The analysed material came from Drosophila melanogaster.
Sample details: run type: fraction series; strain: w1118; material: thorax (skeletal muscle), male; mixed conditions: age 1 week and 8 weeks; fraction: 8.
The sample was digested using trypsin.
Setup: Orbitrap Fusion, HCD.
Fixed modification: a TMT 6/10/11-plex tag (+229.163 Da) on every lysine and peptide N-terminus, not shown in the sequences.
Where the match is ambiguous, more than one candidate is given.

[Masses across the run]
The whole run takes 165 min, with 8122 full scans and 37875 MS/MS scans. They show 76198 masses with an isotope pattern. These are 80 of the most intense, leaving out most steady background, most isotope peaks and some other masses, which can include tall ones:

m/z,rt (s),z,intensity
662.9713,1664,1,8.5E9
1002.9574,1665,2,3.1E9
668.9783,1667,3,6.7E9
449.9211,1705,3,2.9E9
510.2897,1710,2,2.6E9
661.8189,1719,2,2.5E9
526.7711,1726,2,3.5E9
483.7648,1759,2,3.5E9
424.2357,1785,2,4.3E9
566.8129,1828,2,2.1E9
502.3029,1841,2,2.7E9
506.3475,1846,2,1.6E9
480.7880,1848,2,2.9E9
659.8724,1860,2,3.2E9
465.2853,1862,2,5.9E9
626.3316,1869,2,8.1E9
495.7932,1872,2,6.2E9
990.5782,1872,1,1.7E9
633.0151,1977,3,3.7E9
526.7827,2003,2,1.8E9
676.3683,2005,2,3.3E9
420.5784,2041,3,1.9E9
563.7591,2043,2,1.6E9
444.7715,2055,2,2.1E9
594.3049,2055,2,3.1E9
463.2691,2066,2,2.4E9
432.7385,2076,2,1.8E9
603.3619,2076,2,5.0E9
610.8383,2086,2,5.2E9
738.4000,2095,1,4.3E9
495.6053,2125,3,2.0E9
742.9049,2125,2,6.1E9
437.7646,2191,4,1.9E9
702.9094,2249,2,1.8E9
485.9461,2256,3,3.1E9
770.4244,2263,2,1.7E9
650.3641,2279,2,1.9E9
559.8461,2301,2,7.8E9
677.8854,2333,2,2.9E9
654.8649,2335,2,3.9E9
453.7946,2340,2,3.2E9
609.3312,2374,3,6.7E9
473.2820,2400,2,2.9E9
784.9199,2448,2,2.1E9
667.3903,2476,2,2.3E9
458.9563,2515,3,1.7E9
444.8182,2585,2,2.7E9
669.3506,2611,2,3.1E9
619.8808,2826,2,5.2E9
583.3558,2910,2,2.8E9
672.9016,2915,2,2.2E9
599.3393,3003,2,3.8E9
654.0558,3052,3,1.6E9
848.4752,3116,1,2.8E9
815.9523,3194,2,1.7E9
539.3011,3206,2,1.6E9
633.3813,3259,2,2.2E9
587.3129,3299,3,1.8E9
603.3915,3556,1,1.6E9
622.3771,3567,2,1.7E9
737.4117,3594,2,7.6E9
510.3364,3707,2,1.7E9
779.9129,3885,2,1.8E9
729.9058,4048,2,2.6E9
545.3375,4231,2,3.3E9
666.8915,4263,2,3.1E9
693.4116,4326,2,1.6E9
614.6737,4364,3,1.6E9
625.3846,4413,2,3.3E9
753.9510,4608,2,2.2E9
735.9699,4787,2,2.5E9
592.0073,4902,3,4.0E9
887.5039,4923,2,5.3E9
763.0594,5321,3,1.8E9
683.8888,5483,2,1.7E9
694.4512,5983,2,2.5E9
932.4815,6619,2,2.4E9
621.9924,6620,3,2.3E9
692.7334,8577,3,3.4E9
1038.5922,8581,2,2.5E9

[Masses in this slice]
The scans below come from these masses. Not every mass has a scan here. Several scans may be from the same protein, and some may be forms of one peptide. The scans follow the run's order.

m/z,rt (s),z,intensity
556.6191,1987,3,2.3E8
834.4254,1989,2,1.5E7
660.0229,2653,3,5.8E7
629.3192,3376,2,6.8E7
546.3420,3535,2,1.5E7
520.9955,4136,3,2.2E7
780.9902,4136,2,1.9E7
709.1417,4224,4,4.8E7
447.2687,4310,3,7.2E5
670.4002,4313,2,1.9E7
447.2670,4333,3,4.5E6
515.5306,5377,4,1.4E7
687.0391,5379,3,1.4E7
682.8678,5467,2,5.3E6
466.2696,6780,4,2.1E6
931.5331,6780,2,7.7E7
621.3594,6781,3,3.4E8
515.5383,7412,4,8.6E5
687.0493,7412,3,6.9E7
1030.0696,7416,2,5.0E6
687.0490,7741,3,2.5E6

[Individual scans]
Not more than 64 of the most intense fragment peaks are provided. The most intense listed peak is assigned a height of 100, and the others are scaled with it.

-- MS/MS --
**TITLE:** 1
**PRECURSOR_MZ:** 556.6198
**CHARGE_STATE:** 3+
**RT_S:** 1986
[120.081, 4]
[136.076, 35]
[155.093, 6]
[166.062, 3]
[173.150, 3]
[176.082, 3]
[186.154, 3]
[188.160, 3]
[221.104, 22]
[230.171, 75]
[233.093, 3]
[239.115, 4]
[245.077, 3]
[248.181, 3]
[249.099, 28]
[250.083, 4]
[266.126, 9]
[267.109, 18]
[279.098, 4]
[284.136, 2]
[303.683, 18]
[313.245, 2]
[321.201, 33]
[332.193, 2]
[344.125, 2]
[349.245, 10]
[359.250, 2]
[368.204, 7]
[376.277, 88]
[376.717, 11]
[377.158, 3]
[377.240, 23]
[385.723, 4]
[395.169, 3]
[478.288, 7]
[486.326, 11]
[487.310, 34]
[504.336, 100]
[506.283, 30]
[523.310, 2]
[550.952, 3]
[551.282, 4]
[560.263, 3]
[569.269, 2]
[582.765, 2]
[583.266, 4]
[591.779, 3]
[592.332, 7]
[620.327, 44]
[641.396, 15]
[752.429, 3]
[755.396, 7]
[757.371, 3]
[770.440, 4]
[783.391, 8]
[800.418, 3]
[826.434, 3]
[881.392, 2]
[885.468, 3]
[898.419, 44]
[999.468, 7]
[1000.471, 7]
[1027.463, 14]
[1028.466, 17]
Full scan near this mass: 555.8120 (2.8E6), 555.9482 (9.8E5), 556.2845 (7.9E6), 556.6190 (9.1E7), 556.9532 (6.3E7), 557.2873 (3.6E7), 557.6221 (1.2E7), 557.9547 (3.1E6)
Sequence: FENYDEHQK, probability 0.99
Fragment matches:
y1: 376.277
y2: 504.336
y3: 641.396
y3²⁺: 321.201
y4: 770.440
y4²⁺: 385.723
y5: 885.468
b1: 377.240
b2: 506.283
b3: 620.327
b4: 783.391
b5: 898.419
b6: 1027.463
b7²⁺: 582.765
y1-NH3: 359.250
y2-H2O: 486.326
y2-NH3: 487.310
y4-H2O: 752.429
y4-H2O²⁺: 376.717
b5-NH3: 881.392
a1: 349.245
a2: 478.288
a3: 592.332
a4: 755.396
a6: 999.468
prec-NH3³⁺: 550.952
internal-EH-CO: 239.115
internal-DE: 245.077
internal-EH-H2O: 249.099
internal-HQ: 266.126
internal-EH: 267.109
internal-YD: 279.098
internal-EHQ-H2O: 377.158
internal-EHQ: 395.169
F immonium: 120.081
Y immonium: 136.076
tag ion: 230.171
prec-NH3³⁺ isotope: 551.282
a6 isotope: 1000.471
b6 isotope: 1028.466

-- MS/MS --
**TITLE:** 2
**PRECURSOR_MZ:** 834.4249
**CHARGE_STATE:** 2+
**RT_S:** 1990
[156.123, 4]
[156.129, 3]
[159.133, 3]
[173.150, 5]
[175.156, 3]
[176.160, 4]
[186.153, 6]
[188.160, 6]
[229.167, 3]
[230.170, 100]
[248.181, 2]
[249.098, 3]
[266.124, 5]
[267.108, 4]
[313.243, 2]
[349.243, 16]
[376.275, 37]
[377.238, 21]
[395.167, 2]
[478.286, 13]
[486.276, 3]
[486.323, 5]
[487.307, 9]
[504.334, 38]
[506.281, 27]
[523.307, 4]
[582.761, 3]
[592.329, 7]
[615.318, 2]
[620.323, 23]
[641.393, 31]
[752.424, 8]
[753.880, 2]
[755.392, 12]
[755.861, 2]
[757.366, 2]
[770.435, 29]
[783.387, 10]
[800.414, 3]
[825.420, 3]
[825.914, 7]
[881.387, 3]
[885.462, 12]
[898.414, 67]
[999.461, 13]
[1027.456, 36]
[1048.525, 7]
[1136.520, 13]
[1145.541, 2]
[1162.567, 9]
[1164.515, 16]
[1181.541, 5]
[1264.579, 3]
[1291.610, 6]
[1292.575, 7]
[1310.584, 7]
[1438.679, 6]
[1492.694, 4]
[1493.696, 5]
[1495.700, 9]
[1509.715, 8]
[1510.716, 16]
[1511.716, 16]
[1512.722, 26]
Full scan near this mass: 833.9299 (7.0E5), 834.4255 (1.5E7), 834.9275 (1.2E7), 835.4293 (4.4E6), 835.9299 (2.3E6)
Same neutral mass as scan 1, at another charge and at about the same time. Shared peaks include scan 1's b5, b6, b7²⁺, y1, y2, y3, y4 and y5.
Sequence: FENYDEHQK, probability 0.99
Fragment matches:
y1: 376.275
y2: 504.334
y3: 641.393
y4: 770.435
y5: 885.462
y6: 1048.525
y7: 1162.567
y8: 1291.610
b1: 377.238
b2: 506.281
b3: 620.323
b4: 783.387
b5: 898.414
b6: 1027.456
b7: 1164.515
b7²⁺: 582.761
b8: 1292.575
y2-H2O: 486.323
y2-NH3: 487.307
y4-H2O: 752.424
y7-NH3: 1145.541
b5-NH3: 881.387
a1: 349.243
a2: 478.286
a3: 592.329
a4: 755.392
a6: 999.461
a7: 1136.520
a8: 1264.579
prec-H2O²⁺: 825.420
prec-NH3²⁺: 825.914
internal-EH-H2O: 249.098
internal-HQ: 266.124
internal-EH: 267.108
internal-EHQ: 395.167
tag ion: 230.170

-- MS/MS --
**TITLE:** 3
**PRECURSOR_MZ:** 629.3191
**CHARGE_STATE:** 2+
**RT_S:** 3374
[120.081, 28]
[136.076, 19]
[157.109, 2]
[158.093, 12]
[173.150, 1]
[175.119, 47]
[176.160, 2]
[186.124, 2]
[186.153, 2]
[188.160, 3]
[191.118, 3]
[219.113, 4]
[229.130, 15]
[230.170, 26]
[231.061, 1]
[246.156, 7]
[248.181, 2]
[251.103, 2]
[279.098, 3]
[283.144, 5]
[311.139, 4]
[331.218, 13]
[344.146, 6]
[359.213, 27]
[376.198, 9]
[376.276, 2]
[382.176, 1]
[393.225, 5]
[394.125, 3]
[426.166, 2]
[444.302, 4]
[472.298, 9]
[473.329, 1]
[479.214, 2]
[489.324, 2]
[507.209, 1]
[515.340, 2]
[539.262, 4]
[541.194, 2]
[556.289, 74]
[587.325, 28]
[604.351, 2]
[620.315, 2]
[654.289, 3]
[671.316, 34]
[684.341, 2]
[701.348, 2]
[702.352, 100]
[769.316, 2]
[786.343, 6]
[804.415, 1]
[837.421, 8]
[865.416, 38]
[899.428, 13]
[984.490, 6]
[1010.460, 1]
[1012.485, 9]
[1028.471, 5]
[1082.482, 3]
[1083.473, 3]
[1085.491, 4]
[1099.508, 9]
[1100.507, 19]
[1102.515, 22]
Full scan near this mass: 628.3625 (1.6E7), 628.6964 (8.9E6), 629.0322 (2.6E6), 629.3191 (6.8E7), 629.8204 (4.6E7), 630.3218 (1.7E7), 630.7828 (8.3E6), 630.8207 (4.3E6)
Sequence: EIDDYFAR, probability 0.99
Fragment matches:
y1: 175.119
y2: 246.156
y3: 393.225
y4: 556.289
y5: 671.316
y6: 786.343
y7: 899.428
b1: 359.213
b2: 472.298
b3: 587.325
b4: 702.352
b5: 865.416
b6: 1012.485
y1-H2O: 157.109
y1-NH3: 158.093
y2-NH3: 229.130
y3-NH3: 376.198
y4-NH3: 539.262
y5-NH3: 654.289
y6-NH3: 769.316
b4-H2O: 684.341
a1: 331.218
a2: 444.302
a5: 837.421
a6: 984.490
prec-H2O²⁺: 620.315
internal-FA-CO: 191.118
internal-FA: 219.113
internal-DD: 231.061
internal-DY-CO: 251.103
internal-DY: 279.098
internal-YF-CO: 283.144
internal-YF: 311.139
internal-IDD: 344.146
internal-YFA: 382.176
internal-DDY: 394.125
internal-DYF: 426.166
internal-IDDY: 507.209
internal-DDYF: 541.194
F immonium: 120.081
Y immonium: 136.076
tag ion: 230.170

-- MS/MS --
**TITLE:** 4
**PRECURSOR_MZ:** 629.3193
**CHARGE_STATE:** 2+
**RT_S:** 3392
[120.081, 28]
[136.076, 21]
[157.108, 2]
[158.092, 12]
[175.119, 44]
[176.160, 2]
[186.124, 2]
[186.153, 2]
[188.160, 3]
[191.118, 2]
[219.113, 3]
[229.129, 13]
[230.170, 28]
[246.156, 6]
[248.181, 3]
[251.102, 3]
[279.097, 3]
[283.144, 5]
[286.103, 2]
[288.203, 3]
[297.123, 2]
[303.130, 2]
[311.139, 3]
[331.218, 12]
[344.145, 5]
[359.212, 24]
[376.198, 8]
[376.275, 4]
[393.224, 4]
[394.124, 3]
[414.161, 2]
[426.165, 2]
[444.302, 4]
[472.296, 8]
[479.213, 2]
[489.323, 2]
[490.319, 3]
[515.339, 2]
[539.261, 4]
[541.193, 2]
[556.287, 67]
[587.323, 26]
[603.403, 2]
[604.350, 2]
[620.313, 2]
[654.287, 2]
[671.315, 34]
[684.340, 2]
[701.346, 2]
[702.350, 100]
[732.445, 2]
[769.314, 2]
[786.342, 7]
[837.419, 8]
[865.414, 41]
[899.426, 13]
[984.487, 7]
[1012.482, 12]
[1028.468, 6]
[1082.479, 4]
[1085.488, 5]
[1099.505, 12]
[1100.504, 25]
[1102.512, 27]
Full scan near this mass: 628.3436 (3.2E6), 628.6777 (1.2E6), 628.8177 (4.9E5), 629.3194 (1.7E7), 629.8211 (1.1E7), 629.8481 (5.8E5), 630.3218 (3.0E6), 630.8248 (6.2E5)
The same precursor as scan 3 and at about the same time. Shared peaks include scan 3's b6, y1, y2, y3, y4, y5, y6 and y7.
Sequence: EIDDYFAR, probability 0.99
Fragment matches:
y1: 175.119
y2: 246.156
y3: 393.224
y4: 556.287
y5: 671.315
y6: 786.342
y7: 899.426
b1: 359.212
b2: 472.296
b3: 587.323
b4: 702.350
b5: 865.414
b6: 1012.482
y1-H2O: 157.108
y1-NH3: 158.092
y2-NH3: 229.129
y3-NH3: 376.198
y4-NH3: 539.261
y5-NH3: 654.287
y6-NH3: 769.314
b4-H2O: 684.340
a1: 331.218
a2: 444.302
a5: 837.419
a6: 984.487
prec-H2O²⁺: 620.313
internal-FA-CO: 191.118
internal-FA: 219.113
internal-DY-CO: 251.102
internal-DY: 279.097
internal-YF-CO: 283.144
internal-YF: 311.139
internal-IDD: 344.145
internal-DDY: 394.124
internal-DYF: 426.165
internal-DDYF: 541.193
F immonium: 120.081
Y immonium: 136.076
tag ion: 230.170

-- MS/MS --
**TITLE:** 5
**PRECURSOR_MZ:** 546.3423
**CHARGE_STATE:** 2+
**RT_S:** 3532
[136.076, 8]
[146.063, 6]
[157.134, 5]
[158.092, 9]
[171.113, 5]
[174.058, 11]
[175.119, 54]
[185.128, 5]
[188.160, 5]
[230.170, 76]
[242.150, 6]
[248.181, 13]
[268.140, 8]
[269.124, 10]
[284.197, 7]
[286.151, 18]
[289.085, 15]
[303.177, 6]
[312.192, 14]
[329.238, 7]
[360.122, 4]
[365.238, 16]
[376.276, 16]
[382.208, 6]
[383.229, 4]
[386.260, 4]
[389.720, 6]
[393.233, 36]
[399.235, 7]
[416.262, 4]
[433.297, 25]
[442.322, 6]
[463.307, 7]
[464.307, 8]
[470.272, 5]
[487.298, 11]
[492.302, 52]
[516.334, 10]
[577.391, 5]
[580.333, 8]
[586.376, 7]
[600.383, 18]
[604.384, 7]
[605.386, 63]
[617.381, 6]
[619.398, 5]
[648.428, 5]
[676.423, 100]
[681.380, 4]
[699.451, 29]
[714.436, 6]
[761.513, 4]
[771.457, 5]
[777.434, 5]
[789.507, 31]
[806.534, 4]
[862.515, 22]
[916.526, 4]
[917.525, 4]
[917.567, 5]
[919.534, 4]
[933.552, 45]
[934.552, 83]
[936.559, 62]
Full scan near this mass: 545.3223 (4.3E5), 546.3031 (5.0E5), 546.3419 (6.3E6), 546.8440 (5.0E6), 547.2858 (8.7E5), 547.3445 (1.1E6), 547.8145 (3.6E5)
Sequence: YVIALQR, probability 0.99
Fragment matches:
y1: 175.119
y2: 303.177
y3: 416.262
y4: 487.298
y5: 600.383
y6: 699.451
b1: 393.233
b2: 492.302
b3: 605.386
b4: 676.423
b5: 789.507
b6: 917.567
y1-NH3: 158.092
y2-NH3: 286.151
y3-NH3: 399.235
y4-NH3: 470.272
a1: 365.238
a2: 464.307
a3: 577.391
a4: 648.428
a5: 761.513
internal-IA-CO: 157.134
internal-IA: 185.128
internal-LQ: 242.150
internal-VIA: 284.197
Y immonium: 136.076
tag ion: 230.170

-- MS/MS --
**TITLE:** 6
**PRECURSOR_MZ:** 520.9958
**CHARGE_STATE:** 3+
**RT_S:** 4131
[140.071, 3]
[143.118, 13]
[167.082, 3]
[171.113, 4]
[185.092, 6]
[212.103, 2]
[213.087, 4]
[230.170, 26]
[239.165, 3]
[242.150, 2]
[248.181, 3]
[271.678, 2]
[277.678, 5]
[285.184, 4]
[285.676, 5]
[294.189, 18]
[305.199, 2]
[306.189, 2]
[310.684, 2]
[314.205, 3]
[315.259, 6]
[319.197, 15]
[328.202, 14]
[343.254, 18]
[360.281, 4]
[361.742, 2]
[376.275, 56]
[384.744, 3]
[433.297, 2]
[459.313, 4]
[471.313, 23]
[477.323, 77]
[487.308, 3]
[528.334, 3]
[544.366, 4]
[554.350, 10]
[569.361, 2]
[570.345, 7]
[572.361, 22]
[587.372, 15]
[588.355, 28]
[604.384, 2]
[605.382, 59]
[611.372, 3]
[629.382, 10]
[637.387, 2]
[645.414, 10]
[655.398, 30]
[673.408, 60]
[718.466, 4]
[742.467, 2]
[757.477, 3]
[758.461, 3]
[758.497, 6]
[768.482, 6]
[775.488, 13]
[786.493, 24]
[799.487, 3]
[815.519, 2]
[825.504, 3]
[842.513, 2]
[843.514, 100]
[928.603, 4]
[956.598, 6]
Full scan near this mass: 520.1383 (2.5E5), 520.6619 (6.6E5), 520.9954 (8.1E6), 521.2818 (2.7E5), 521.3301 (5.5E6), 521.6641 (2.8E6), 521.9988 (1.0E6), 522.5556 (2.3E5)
Sequence: IQTTLGIQTK, probability 0.99
Fragment matches:
y1: 376.275
y2: 477.323
y2²⁺: 239.165
y3: 605.382
y4: 718.466
y5: 775.488
b1: 343.254
b2: 471.313
b3: 572.361
b4: 673.408
b5: 786.493
b6: 843.514
b7: 956.598
y2-H2O: 459.313
y3-H2O: 587.372
y3-NH3: 588.355
y3-H2O²⁺: 294.189
y5-H2O: 757.477
y5-NH3: 758.461
b3-H2O: 554.350
b4-H2O: 655.398
b5-H2O: 768.482
b6-H2O: 825.504
a1: 315.259
a3: 544.366
a4: 645.414
a5: 758.497
a6: 815.519
a7: 928.603
internal-LG-CO: 143.118
internal-LG: 171.113
internal-IQ: 242.150
tag ion: 230.170

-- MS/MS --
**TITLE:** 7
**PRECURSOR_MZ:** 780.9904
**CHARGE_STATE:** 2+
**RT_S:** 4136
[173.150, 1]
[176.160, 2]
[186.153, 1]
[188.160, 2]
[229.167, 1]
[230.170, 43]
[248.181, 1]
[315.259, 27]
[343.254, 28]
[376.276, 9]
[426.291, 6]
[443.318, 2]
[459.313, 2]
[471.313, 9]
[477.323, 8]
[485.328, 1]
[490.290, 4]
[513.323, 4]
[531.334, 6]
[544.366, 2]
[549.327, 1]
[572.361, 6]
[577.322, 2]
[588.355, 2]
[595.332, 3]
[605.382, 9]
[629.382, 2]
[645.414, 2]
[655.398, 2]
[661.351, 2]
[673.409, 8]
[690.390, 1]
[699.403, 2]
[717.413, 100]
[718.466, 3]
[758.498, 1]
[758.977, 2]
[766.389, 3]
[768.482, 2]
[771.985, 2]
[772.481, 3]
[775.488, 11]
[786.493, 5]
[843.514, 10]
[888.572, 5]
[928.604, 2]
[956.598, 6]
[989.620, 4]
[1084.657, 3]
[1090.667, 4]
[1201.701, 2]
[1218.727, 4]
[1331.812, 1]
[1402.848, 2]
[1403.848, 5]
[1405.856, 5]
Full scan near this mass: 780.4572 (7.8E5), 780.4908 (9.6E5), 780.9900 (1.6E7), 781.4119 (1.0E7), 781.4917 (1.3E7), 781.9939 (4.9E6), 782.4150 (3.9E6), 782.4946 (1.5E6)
Same neutral mass as scan 6, at another charge and at about the same time. Recurring here: scan 6's b5, b6, b7, y1, y2, y3, y4 and y5.
Sequence: IQTTLGIQTK, probability 0.99
Fragment matches:
y1: 376.276
y2: 477.323
y3: 605.382
y4: 718.466
y5: 775.488
y6: 888.572
y7: 989.620
y8: 1090.667
y9: 1218.727
b1: 343.254
b2: 471.313
b3: 572.361
b4: 673.409
b5: 786.493
b6: 843.514
b7: 956.598
b8: 1084.657
y2-H2O: 459.313
y3-NH3: 588.355
y9-NH3: 1201.701
b4-H2O: 655.398
b5-H2O: 768.482
a1: 315.259
a2: 443.318
a3: 544.366
a4: 645.414
a5: 758.498
a7: 928.604
prec-H2O²⁺: 771.985
prec-NH3²⁺: 772.481
tag ion: 230.170

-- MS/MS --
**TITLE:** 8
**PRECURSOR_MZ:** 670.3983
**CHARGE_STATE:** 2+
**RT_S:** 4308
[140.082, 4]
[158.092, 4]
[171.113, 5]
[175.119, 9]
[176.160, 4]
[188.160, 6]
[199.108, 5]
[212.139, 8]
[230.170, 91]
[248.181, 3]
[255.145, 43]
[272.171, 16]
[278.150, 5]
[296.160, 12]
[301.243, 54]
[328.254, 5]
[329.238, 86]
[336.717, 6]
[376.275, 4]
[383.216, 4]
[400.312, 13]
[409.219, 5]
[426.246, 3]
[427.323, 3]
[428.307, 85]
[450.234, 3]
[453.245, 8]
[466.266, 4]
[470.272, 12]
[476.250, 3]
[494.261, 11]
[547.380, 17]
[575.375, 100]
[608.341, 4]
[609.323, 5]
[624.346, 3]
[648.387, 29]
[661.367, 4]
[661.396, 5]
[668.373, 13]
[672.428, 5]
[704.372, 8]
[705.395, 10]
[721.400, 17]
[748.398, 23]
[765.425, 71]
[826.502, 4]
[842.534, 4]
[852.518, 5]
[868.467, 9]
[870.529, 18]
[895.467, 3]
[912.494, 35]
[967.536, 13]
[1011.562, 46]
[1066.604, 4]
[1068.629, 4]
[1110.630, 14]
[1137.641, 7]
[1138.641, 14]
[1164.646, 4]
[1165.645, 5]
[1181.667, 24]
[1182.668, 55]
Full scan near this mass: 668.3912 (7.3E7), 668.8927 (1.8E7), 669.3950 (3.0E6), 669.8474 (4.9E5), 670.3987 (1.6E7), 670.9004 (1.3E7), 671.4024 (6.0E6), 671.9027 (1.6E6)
Sequence: VVFPPTPTPR, probability 0.99
Fragment matches:
y1: 175.119
y2: 272.171
y4: 470.272
y6: 668.373
y7: 765.425
y7²⁺: 383.216
y8: 912.494
y9: 1011.562
b1: 329.238
b2: 428.307
b3: 575.375
b4: 672.428
b6: 870.529
b8: 1068.629
y1-NH3: 158.092
y2-NH3: 255.145
y4-NH3: 453.245
y7-NH3: 748.398
y8-NH3: 895.467
b6-H2O: 852.518
a1: 301.243
a2: 400.312
a3: 547.380
a6: 842.534
prec-H2O²⁺: 661.396
internal-PT-CO: 171.113
internal-PT: 199.108
internal-PPT-H2O: 278.150
internal-PPT: 296.160
internal-PPTPT: 494.261
tag ion: 230.170

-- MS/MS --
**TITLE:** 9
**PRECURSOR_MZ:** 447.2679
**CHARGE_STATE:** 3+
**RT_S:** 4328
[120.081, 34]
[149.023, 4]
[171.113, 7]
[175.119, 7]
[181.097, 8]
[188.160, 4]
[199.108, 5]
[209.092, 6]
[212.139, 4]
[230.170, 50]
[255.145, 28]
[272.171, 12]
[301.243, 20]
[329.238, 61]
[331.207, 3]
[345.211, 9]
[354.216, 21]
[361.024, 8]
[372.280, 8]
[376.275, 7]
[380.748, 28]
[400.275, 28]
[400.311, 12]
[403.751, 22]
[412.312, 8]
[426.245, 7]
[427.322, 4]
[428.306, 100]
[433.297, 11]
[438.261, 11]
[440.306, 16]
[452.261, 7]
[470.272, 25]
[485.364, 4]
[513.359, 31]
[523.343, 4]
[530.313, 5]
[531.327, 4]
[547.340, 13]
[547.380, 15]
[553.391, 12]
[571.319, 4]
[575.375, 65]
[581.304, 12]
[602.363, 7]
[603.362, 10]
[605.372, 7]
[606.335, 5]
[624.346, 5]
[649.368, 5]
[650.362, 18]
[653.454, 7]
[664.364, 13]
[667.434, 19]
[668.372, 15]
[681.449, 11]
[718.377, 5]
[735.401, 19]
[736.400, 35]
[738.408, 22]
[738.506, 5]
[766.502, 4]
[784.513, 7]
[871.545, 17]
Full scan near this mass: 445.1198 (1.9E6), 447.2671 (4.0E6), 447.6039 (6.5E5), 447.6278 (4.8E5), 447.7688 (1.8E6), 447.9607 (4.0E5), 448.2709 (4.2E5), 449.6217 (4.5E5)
Same neutral mass as scan 8, in a different charge state and at about the same time. Recurring here: scan 8's b1, b2, b3, y1, y2, y4 and y6.
Sequence: VVFPPTPTPR, probability 0.99
Fragment matches:
y1: 175.119
y2: 272.171
y4: 470.272
y5: 571.319
y6: 668.372
b1: 329.238
b2: 428.306
b3: 575.375
y2-NH3: 255.145
y4-H2O: 452.261
y6-H2O: 650.362
a1: 301.243
a2: 400.311
a3: 547.380
internal-PT-CO: 171.113
internal-PT-H2O: 181.097
internal-PT: 199.108
F immonium: 120.081
tag ion: 230.170

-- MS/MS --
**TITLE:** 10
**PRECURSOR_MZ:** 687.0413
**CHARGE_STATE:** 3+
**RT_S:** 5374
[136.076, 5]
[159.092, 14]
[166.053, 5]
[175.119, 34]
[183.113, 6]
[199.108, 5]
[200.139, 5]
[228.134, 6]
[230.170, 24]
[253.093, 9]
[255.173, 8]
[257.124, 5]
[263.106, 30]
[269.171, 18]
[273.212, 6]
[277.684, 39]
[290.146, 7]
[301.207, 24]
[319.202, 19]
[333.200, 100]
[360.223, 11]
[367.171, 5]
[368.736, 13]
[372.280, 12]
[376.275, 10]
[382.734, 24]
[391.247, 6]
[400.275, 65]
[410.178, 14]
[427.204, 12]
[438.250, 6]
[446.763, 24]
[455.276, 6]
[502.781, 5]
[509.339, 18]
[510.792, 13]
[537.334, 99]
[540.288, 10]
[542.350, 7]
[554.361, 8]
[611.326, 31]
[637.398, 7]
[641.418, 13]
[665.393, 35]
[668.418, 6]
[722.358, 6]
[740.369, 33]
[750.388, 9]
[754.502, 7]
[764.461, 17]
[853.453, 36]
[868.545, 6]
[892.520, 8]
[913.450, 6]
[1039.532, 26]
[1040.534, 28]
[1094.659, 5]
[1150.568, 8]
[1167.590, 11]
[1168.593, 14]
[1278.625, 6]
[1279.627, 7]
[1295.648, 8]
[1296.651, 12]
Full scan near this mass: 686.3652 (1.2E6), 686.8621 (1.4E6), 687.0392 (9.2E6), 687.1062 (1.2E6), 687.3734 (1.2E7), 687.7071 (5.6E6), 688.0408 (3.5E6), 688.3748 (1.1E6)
Sequence: AVHQVQQWLEALHDR, probability 0.99
Fragment matches:
y1: 175.119
y2: 290.146
y3: 427.204
y4: 540.288
y5: 611.326
y6: 740.369
y7: 853.453
y8: 1039.532
y9: 1167.590
y10: 1295.648
b1: 301.207
b2: 400.275
b3: 537.334
b3²⁺: 269.171
b4: 665.393
b4²⁺: 333.200
b5: 764.461
b5²⁺: 382.734
b6: 892.520
b6²⁺: 446.763
b7²⁺: 510.792
y3-NH3: 410.178
y6-H2O: 722.358
y9-NH3: 1150.568
y10-NH3: 1278.625
b6-NH3²⁺: 438.250
a1: 273.212
a2: 372.280
a3: 509.339
a4: 637.398
internal-QV-CO: 200.139
internal-QV: 228.134
internal-HD: 253.093
internal-QQ: 257.124
W immonium: 159.092
tag ion: 230.170
y8 isotope: 1040.534
y9 isotope: 1168.593
y10-NH3 isotope: 1279.627
y10 isotope: 1296.651

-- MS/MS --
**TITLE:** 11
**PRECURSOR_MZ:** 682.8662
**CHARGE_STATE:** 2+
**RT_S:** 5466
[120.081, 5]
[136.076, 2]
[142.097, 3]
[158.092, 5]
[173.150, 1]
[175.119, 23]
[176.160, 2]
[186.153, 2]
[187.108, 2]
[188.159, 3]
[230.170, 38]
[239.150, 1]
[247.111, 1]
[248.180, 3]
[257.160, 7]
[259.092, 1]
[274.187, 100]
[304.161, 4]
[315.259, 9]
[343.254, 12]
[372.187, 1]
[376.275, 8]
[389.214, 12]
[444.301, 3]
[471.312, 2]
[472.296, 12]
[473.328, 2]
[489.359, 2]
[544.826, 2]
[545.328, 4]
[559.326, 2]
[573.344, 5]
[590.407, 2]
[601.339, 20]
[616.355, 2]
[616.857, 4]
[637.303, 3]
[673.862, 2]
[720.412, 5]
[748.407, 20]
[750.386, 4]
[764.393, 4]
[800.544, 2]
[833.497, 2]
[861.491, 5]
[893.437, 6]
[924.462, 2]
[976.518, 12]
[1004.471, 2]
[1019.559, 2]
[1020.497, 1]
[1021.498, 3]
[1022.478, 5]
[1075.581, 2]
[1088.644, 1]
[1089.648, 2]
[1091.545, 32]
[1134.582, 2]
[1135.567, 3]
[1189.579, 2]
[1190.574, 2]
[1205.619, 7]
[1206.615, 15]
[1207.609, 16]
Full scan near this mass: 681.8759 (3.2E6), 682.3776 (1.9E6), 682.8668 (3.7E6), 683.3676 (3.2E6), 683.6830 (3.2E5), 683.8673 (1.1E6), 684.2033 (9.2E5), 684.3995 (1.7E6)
Sequence: LEEFIDDVR, probability 0.99
Fragment matches:
y1: 175.119
y2: 274.187
y3: 389.214
y6: 764.393
y7: 893.437
y8: 1022.478
b1: 343.254
b2: 472.296
b3: 601.339
b4: 748.407
b5: 861.491
b6: 976.518
b7: 1091.545
y1-NH3: 158.092
y2-NH3: 257.160
y3-NH3: 372.187
y8-H2O: 1004.471
a1: 315.259
a2: 444.301
a3: 573.344
a4: 720.412
a5: 833.497
prec-H2O²⁺: 673.862
internal-EE: 259.092
F immonium: 120.081
tag ion: 230.170

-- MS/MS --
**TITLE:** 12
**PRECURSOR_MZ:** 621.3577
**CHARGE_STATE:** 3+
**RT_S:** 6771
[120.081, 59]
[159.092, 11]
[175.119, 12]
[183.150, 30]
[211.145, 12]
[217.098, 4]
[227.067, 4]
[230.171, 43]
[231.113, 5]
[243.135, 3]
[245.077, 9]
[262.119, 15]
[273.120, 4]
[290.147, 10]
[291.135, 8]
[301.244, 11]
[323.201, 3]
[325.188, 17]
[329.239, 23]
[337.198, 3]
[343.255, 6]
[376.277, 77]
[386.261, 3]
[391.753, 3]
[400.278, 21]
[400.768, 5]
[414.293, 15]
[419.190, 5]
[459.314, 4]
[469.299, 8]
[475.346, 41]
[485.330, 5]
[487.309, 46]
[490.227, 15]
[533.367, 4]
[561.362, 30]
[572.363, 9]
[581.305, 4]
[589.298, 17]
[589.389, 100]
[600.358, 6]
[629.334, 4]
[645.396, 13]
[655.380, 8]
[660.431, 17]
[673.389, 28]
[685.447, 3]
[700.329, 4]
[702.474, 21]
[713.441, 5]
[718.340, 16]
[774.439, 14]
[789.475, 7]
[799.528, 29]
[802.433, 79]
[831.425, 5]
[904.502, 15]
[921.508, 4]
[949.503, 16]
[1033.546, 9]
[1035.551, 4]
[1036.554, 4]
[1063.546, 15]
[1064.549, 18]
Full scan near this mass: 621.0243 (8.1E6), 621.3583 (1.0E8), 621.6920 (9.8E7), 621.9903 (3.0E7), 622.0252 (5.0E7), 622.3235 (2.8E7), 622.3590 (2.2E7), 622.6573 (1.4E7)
Sequence: VASWEFNPLNVK, probability 0.99
Fragment matches:
y1: 376.277
y2: 475.346
y3: 589.389
y4: 702.474
y5: 799.528
b1: 329.239
b2: 400.278
b3: 487.309
b4: 673.389
b5: 802.433
b6: 949.503
b7: 1063.546
y3-NH3: 572.363
y4-NH3: 685.447
y5-NH3²⁺: 391.753
b3-H2O: 469.299
b4-H2O: 655.380
a1: 301.244
a3: 459.314
a4: 645.396
a5: 774.439
a6: 921.508
a7: 1035.551
internal-PL-CO: 183.150
internal-PL: 211.145
internal-FN: 262.119
internal-NPL: 325.188
F immonium: 120.081
W immonium: 159.092
tag ion: 230.171
a7 isotope: 1036.554
b7 isotope: 1064.549
Probable co-eluting peptide: LAFVEDELEVAEDR (3+, m/z 621.99): y1 175.119, y2 290.147, b2 414.293, y3 419.190, y4 490.227, b3 561.362, y5 589.298, b4 660.431, y6 718.340, b5 789.475, y7 831.425, b6 904.502, b7 1033.546

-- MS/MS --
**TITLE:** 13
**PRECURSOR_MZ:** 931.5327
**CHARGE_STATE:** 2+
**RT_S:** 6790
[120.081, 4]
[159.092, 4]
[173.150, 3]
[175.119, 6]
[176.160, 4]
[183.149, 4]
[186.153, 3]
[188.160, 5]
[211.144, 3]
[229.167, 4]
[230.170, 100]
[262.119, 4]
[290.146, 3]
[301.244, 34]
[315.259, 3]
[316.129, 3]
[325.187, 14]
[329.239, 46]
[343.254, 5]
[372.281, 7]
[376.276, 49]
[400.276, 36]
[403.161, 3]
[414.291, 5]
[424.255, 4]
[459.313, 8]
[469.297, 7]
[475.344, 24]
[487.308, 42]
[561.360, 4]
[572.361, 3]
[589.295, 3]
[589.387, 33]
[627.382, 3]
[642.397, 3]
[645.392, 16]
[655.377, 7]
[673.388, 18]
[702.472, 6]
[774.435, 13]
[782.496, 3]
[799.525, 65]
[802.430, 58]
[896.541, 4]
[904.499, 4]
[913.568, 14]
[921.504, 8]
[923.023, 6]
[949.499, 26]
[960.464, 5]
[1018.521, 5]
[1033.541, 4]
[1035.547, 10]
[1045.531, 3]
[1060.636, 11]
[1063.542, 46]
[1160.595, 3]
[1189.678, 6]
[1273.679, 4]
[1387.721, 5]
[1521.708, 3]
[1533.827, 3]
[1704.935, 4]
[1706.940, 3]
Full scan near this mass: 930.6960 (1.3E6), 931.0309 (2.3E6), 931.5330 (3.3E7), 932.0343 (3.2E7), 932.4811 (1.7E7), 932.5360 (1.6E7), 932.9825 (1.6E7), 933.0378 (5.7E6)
The same neutral mass as scan 12, at another charge and at about the same time. The peaks in common include that scan's b5, b6, b7, y1, y2, y3, y4 and y5.
Sequence: VASWEFNPLNVK, probability 0.99
Fragment matches:
y1: 376.276
y2: 475.344
y3: 589.387
y4: 702.472
y5: 799.525
y6: 913.568
y7: 1060.636
y8: 1189.678
y11: 1533.827
b1: 329.239
b2: 400.276
b3: 487.308
b4: 673.388
b5: 802.430
b6: 949.499
b7: 1063.542
b8: 1160.595
b9: 1273.679
b10: 1387.721
y3-NH3: 572.361
y5-NH3: 782.496
y6-NH3: 896.541
b3-H2O: 469.297
b4-H2O: 655.377
b7-H2O: 1045.531
a1: 301.244
a2: 372.281
a3: 459.313
a4: 645.392
a5: 774.435
a6: 921.504
a7: 1035.547
prec-NH3²⁺: 923.023
internal-PL-CO: 183.149
internal-PL: 211.144
internal-FN: 262.119
internal-WE: 316.129
internal-NPL: 325.187
internal-SWE: 403.161
internal-PLNV: 424.255
F immonium: 120.081
W immonium: 159.092
tag ion: 230.170
Probable co-eluting peptide: LAFVEDELEVAEDR (2+, m/z 932.48): y1 175.119, y2 290.146, b2 414.291, b3 561.360, y5 589.295, b6 904.499, y8 960.464, b7 1033.541, y13 1521.708

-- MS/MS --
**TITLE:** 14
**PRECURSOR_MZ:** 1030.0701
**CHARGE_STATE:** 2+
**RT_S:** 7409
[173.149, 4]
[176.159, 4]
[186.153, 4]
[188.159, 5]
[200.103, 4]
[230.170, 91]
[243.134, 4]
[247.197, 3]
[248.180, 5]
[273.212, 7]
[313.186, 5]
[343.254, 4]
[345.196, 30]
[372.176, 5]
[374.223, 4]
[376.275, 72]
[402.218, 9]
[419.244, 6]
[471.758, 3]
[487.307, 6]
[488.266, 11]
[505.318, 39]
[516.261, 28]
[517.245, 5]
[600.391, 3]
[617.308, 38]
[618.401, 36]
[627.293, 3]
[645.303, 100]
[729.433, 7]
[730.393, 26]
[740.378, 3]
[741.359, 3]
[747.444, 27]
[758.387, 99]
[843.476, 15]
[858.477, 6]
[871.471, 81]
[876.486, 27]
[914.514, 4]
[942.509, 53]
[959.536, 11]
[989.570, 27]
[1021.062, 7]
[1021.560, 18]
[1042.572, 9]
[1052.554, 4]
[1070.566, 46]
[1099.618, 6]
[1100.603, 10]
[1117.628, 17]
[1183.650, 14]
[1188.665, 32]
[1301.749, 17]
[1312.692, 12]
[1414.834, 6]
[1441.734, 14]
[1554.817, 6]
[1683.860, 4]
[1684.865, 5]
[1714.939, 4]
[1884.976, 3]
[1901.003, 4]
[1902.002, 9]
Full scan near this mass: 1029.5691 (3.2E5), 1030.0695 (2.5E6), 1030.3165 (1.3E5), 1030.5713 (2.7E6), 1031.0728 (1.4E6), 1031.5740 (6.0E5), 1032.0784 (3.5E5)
Sequence: DGNELLAQLEELEK, probability 0.99
Fragment matches:
y1: 376.275
y2: 505.318
y3: 618.401
y4: 747.444
y5: 876.486
y6: 989.570
y7: 1117.628
y8: 1188.665
y9: 1301.749
y10: 1414.834
y13: 1714.939
b1: 345.196
b2: 402.218
b3: 516.261
b4: 645.303
b5: 758.387
b6: 871.471
b7: 942.509
b8: 1070.566
b9: 1183.650
b10: 1312.692
b11: 1441.734
b12: 1554.817
b13: 1683.860
y2-H2O: 487.307
y3-H2O: 600.391
y4-H2O: 729.433
y5-H2O: 858.477
y7-H2O: 1099.618
y7-NH3: 1100.603
b4-H2O: 627.293
b5-H2O: 740.378
b5-NH3: 741.359
b8-H2O: 1052.554
a2: 374.223
a3: 488.266
a4: 617.308
a5: 730.393
a6: 843.476
a7: 914.514
a8: 1042.572
prec-H2O²⁺: 1021.062
prec-NH3²⁺: 1021.560
internal-AQ: 200.103
internal-EL: 243.134
internal-LAQ: 313.186
internal-LEE: 372.176
tag ion: 230.170
b13 isotope: 1684.865

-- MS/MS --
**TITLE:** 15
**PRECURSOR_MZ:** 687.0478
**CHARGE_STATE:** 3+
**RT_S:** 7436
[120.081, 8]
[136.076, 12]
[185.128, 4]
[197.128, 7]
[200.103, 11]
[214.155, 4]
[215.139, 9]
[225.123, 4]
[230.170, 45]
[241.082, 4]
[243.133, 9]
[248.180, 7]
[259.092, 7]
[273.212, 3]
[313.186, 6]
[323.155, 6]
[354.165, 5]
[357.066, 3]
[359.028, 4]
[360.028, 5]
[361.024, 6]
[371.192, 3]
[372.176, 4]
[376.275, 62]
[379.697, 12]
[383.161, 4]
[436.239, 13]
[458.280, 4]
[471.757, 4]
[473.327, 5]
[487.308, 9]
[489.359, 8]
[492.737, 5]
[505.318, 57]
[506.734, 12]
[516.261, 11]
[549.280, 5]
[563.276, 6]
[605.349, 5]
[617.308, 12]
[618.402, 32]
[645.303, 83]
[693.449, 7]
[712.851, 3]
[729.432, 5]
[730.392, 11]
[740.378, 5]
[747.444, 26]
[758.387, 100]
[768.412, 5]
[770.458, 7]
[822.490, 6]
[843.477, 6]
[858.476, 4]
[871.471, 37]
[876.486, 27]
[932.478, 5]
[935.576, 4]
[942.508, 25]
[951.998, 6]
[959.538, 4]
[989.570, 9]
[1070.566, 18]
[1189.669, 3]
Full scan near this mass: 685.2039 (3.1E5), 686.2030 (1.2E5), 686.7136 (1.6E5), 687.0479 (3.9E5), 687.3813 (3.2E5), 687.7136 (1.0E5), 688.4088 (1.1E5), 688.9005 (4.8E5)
The same neutral mass as scan 14, in a different charge state and at about the same time. The peaks in common include that scan's b7, b8, y1, y2, y3, y4, y5 and y6.
Sequence: DGNELLAQLEELEK, probability 0.99
Fragment matches:
y1: 376.275
y2: 505.318
y3: 618.402
y4: 747.444
y5: 876.486
y6: 989.570
b3: 516.261
b4: 645.303
b5: 758.387
b6: 871.471
b7: 942.508
b8: 1070.566
y2-H2O: 487.308
y4-H2O: 729.432
y5-H2O: 858.476
b5-H2O: 740.378
a4: 617.308
a5: 730.392
a6: 843.477
internal-LA: 185.128
internal-AQ: 200.103
internal-EL-CO: 215.139
internal-EL-H2O: 225.123
internal-EE-H2O: 241.082
internal-EL: 243.133
internal-EE: 259.092
internal-LAQ: 313.186
internal-LEE-H2O: 354.165
internal-QLE: 371.192
internal-LEE: 372.176
tag ion: 230.170

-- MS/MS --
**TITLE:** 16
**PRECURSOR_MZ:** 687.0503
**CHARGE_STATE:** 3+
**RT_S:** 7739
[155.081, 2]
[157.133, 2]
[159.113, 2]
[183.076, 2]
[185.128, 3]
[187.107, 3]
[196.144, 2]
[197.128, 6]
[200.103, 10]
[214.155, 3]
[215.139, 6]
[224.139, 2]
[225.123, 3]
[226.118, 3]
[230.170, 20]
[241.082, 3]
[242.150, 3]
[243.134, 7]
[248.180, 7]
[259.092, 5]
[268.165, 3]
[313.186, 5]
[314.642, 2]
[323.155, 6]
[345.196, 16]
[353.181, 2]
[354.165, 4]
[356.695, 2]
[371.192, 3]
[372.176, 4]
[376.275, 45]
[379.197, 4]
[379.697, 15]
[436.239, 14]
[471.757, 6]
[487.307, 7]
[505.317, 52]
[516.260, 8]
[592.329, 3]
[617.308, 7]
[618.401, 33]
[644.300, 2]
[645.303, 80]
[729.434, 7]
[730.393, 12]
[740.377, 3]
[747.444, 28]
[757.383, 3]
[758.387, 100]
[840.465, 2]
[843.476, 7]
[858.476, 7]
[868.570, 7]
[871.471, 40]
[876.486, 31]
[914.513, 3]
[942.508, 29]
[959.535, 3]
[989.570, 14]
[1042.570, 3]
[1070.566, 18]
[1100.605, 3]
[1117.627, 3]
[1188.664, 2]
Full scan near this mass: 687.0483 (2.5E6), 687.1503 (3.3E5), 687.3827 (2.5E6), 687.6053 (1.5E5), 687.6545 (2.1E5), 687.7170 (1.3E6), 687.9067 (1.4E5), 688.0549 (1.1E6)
The same neutral mass as scan 14, at another charge, but 6 min later. The peaks in common include that scan's y1, y2, y3, y4, y5, y6, y7 and y8.
Sequence: DGNELLAQLEELEK, probability 0.99
Fragment matches:
y1: 376.275
y2: 505.317
y3: 618.401
y4: 747.444
y5: 876.486
y6: 989.570
y7: 1117.627
y8: 1188.664
b1: 345.196
b3: 516.260
b4: 645.303
b5: 758.387
b6: 871.471
b7: 942.508
b8: 1070.566
y2-H2O: 487.307
y4-H2O: 729.434
y5-H2O: 858.476
y7-NH3: 1100.605
b5-H2O: 740.377
a4: 617.308
a5: 730.393
a6: 843.476
a7: 914.513
a8: 1042.570
internal-LA-CO: 157.133
internal-LA: 185.128
internal-AQ: 200.103
internal-QL-CO: 214.155
internal-EL-CO: 215.139
internal-EL-H2O: 225.123
internal-EE-H2O: 241.082
internal-QL: 242.150
internal-EL: 243.134
internal-EE: 259.092
internal-LAQ: 313.186
internal-QLE-H2O: 353.181
internal-LEE-H2O: 354.165
internal-QLE: 371.192
internal-LEE: 372.176
tag ion: 230.170

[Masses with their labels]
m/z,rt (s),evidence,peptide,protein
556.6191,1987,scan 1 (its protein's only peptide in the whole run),FENYDEHQK,CAH7 (rests on one peptide)
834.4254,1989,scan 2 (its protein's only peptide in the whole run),FENYDEHQK,CAH7 (rests on one peptide)
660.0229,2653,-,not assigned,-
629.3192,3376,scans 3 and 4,EIDDYFAR,zormin
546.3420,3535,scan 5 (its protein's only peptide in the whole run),YVIALQR,CLIP domain-containing serine protease (Q8SXG6) (rests on one peptide)
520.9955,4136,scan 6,IQTTLGIQTK,zormin
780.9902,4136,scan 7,IQTTLGIQTK,zormin
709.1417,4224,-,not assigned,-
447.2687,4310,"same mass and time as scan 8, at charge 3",VVFPPTPTPR,zormin
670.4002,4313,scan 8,VVFPPTPTPR,zormin
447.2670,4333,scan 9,VVFPPTPTPR,zormin
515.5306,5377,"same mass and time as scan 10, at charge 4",AVHQVQQWLEALHDR,zormin
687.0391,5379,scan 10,AVHQVQQWLEALHDR,zormin
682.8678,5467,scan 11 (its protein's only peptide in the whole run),LEEFIDDVR,Pkn (rests on one peptide)
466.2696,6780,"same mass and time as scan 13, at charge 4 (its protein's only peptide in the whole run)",VASWEFNPLNVK,Vha68-2 (rests on one peptide)
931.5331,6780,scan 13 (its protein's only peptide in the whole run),VASWEFNPLNVK,Vha68-2 (rests on one peptide)
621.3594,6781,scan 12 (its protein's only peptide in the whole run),VASWEFNPLNVK,Vha68-2 (rests on one peptide)
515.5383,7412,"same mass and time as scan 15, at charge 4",DGNELLAQLEELEK,zormin
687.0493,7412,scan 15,DGNELLAQLEELEK,zormin
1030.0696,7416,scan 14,DGNELLAQLEELEK,zormin
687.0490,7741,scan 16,DGNELLAQLEELEK,zormin

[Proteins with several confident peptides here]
- Scans 3, 4, 6, 7, 8, 9, 10, 14, 15 and 16: 5 peptides of Zormin, isoform J (zormin, M9PBJ1). These scans cover residues 268-281, 299-313, 817-826, 875-882 and 3007-3016 of its 3664 residues.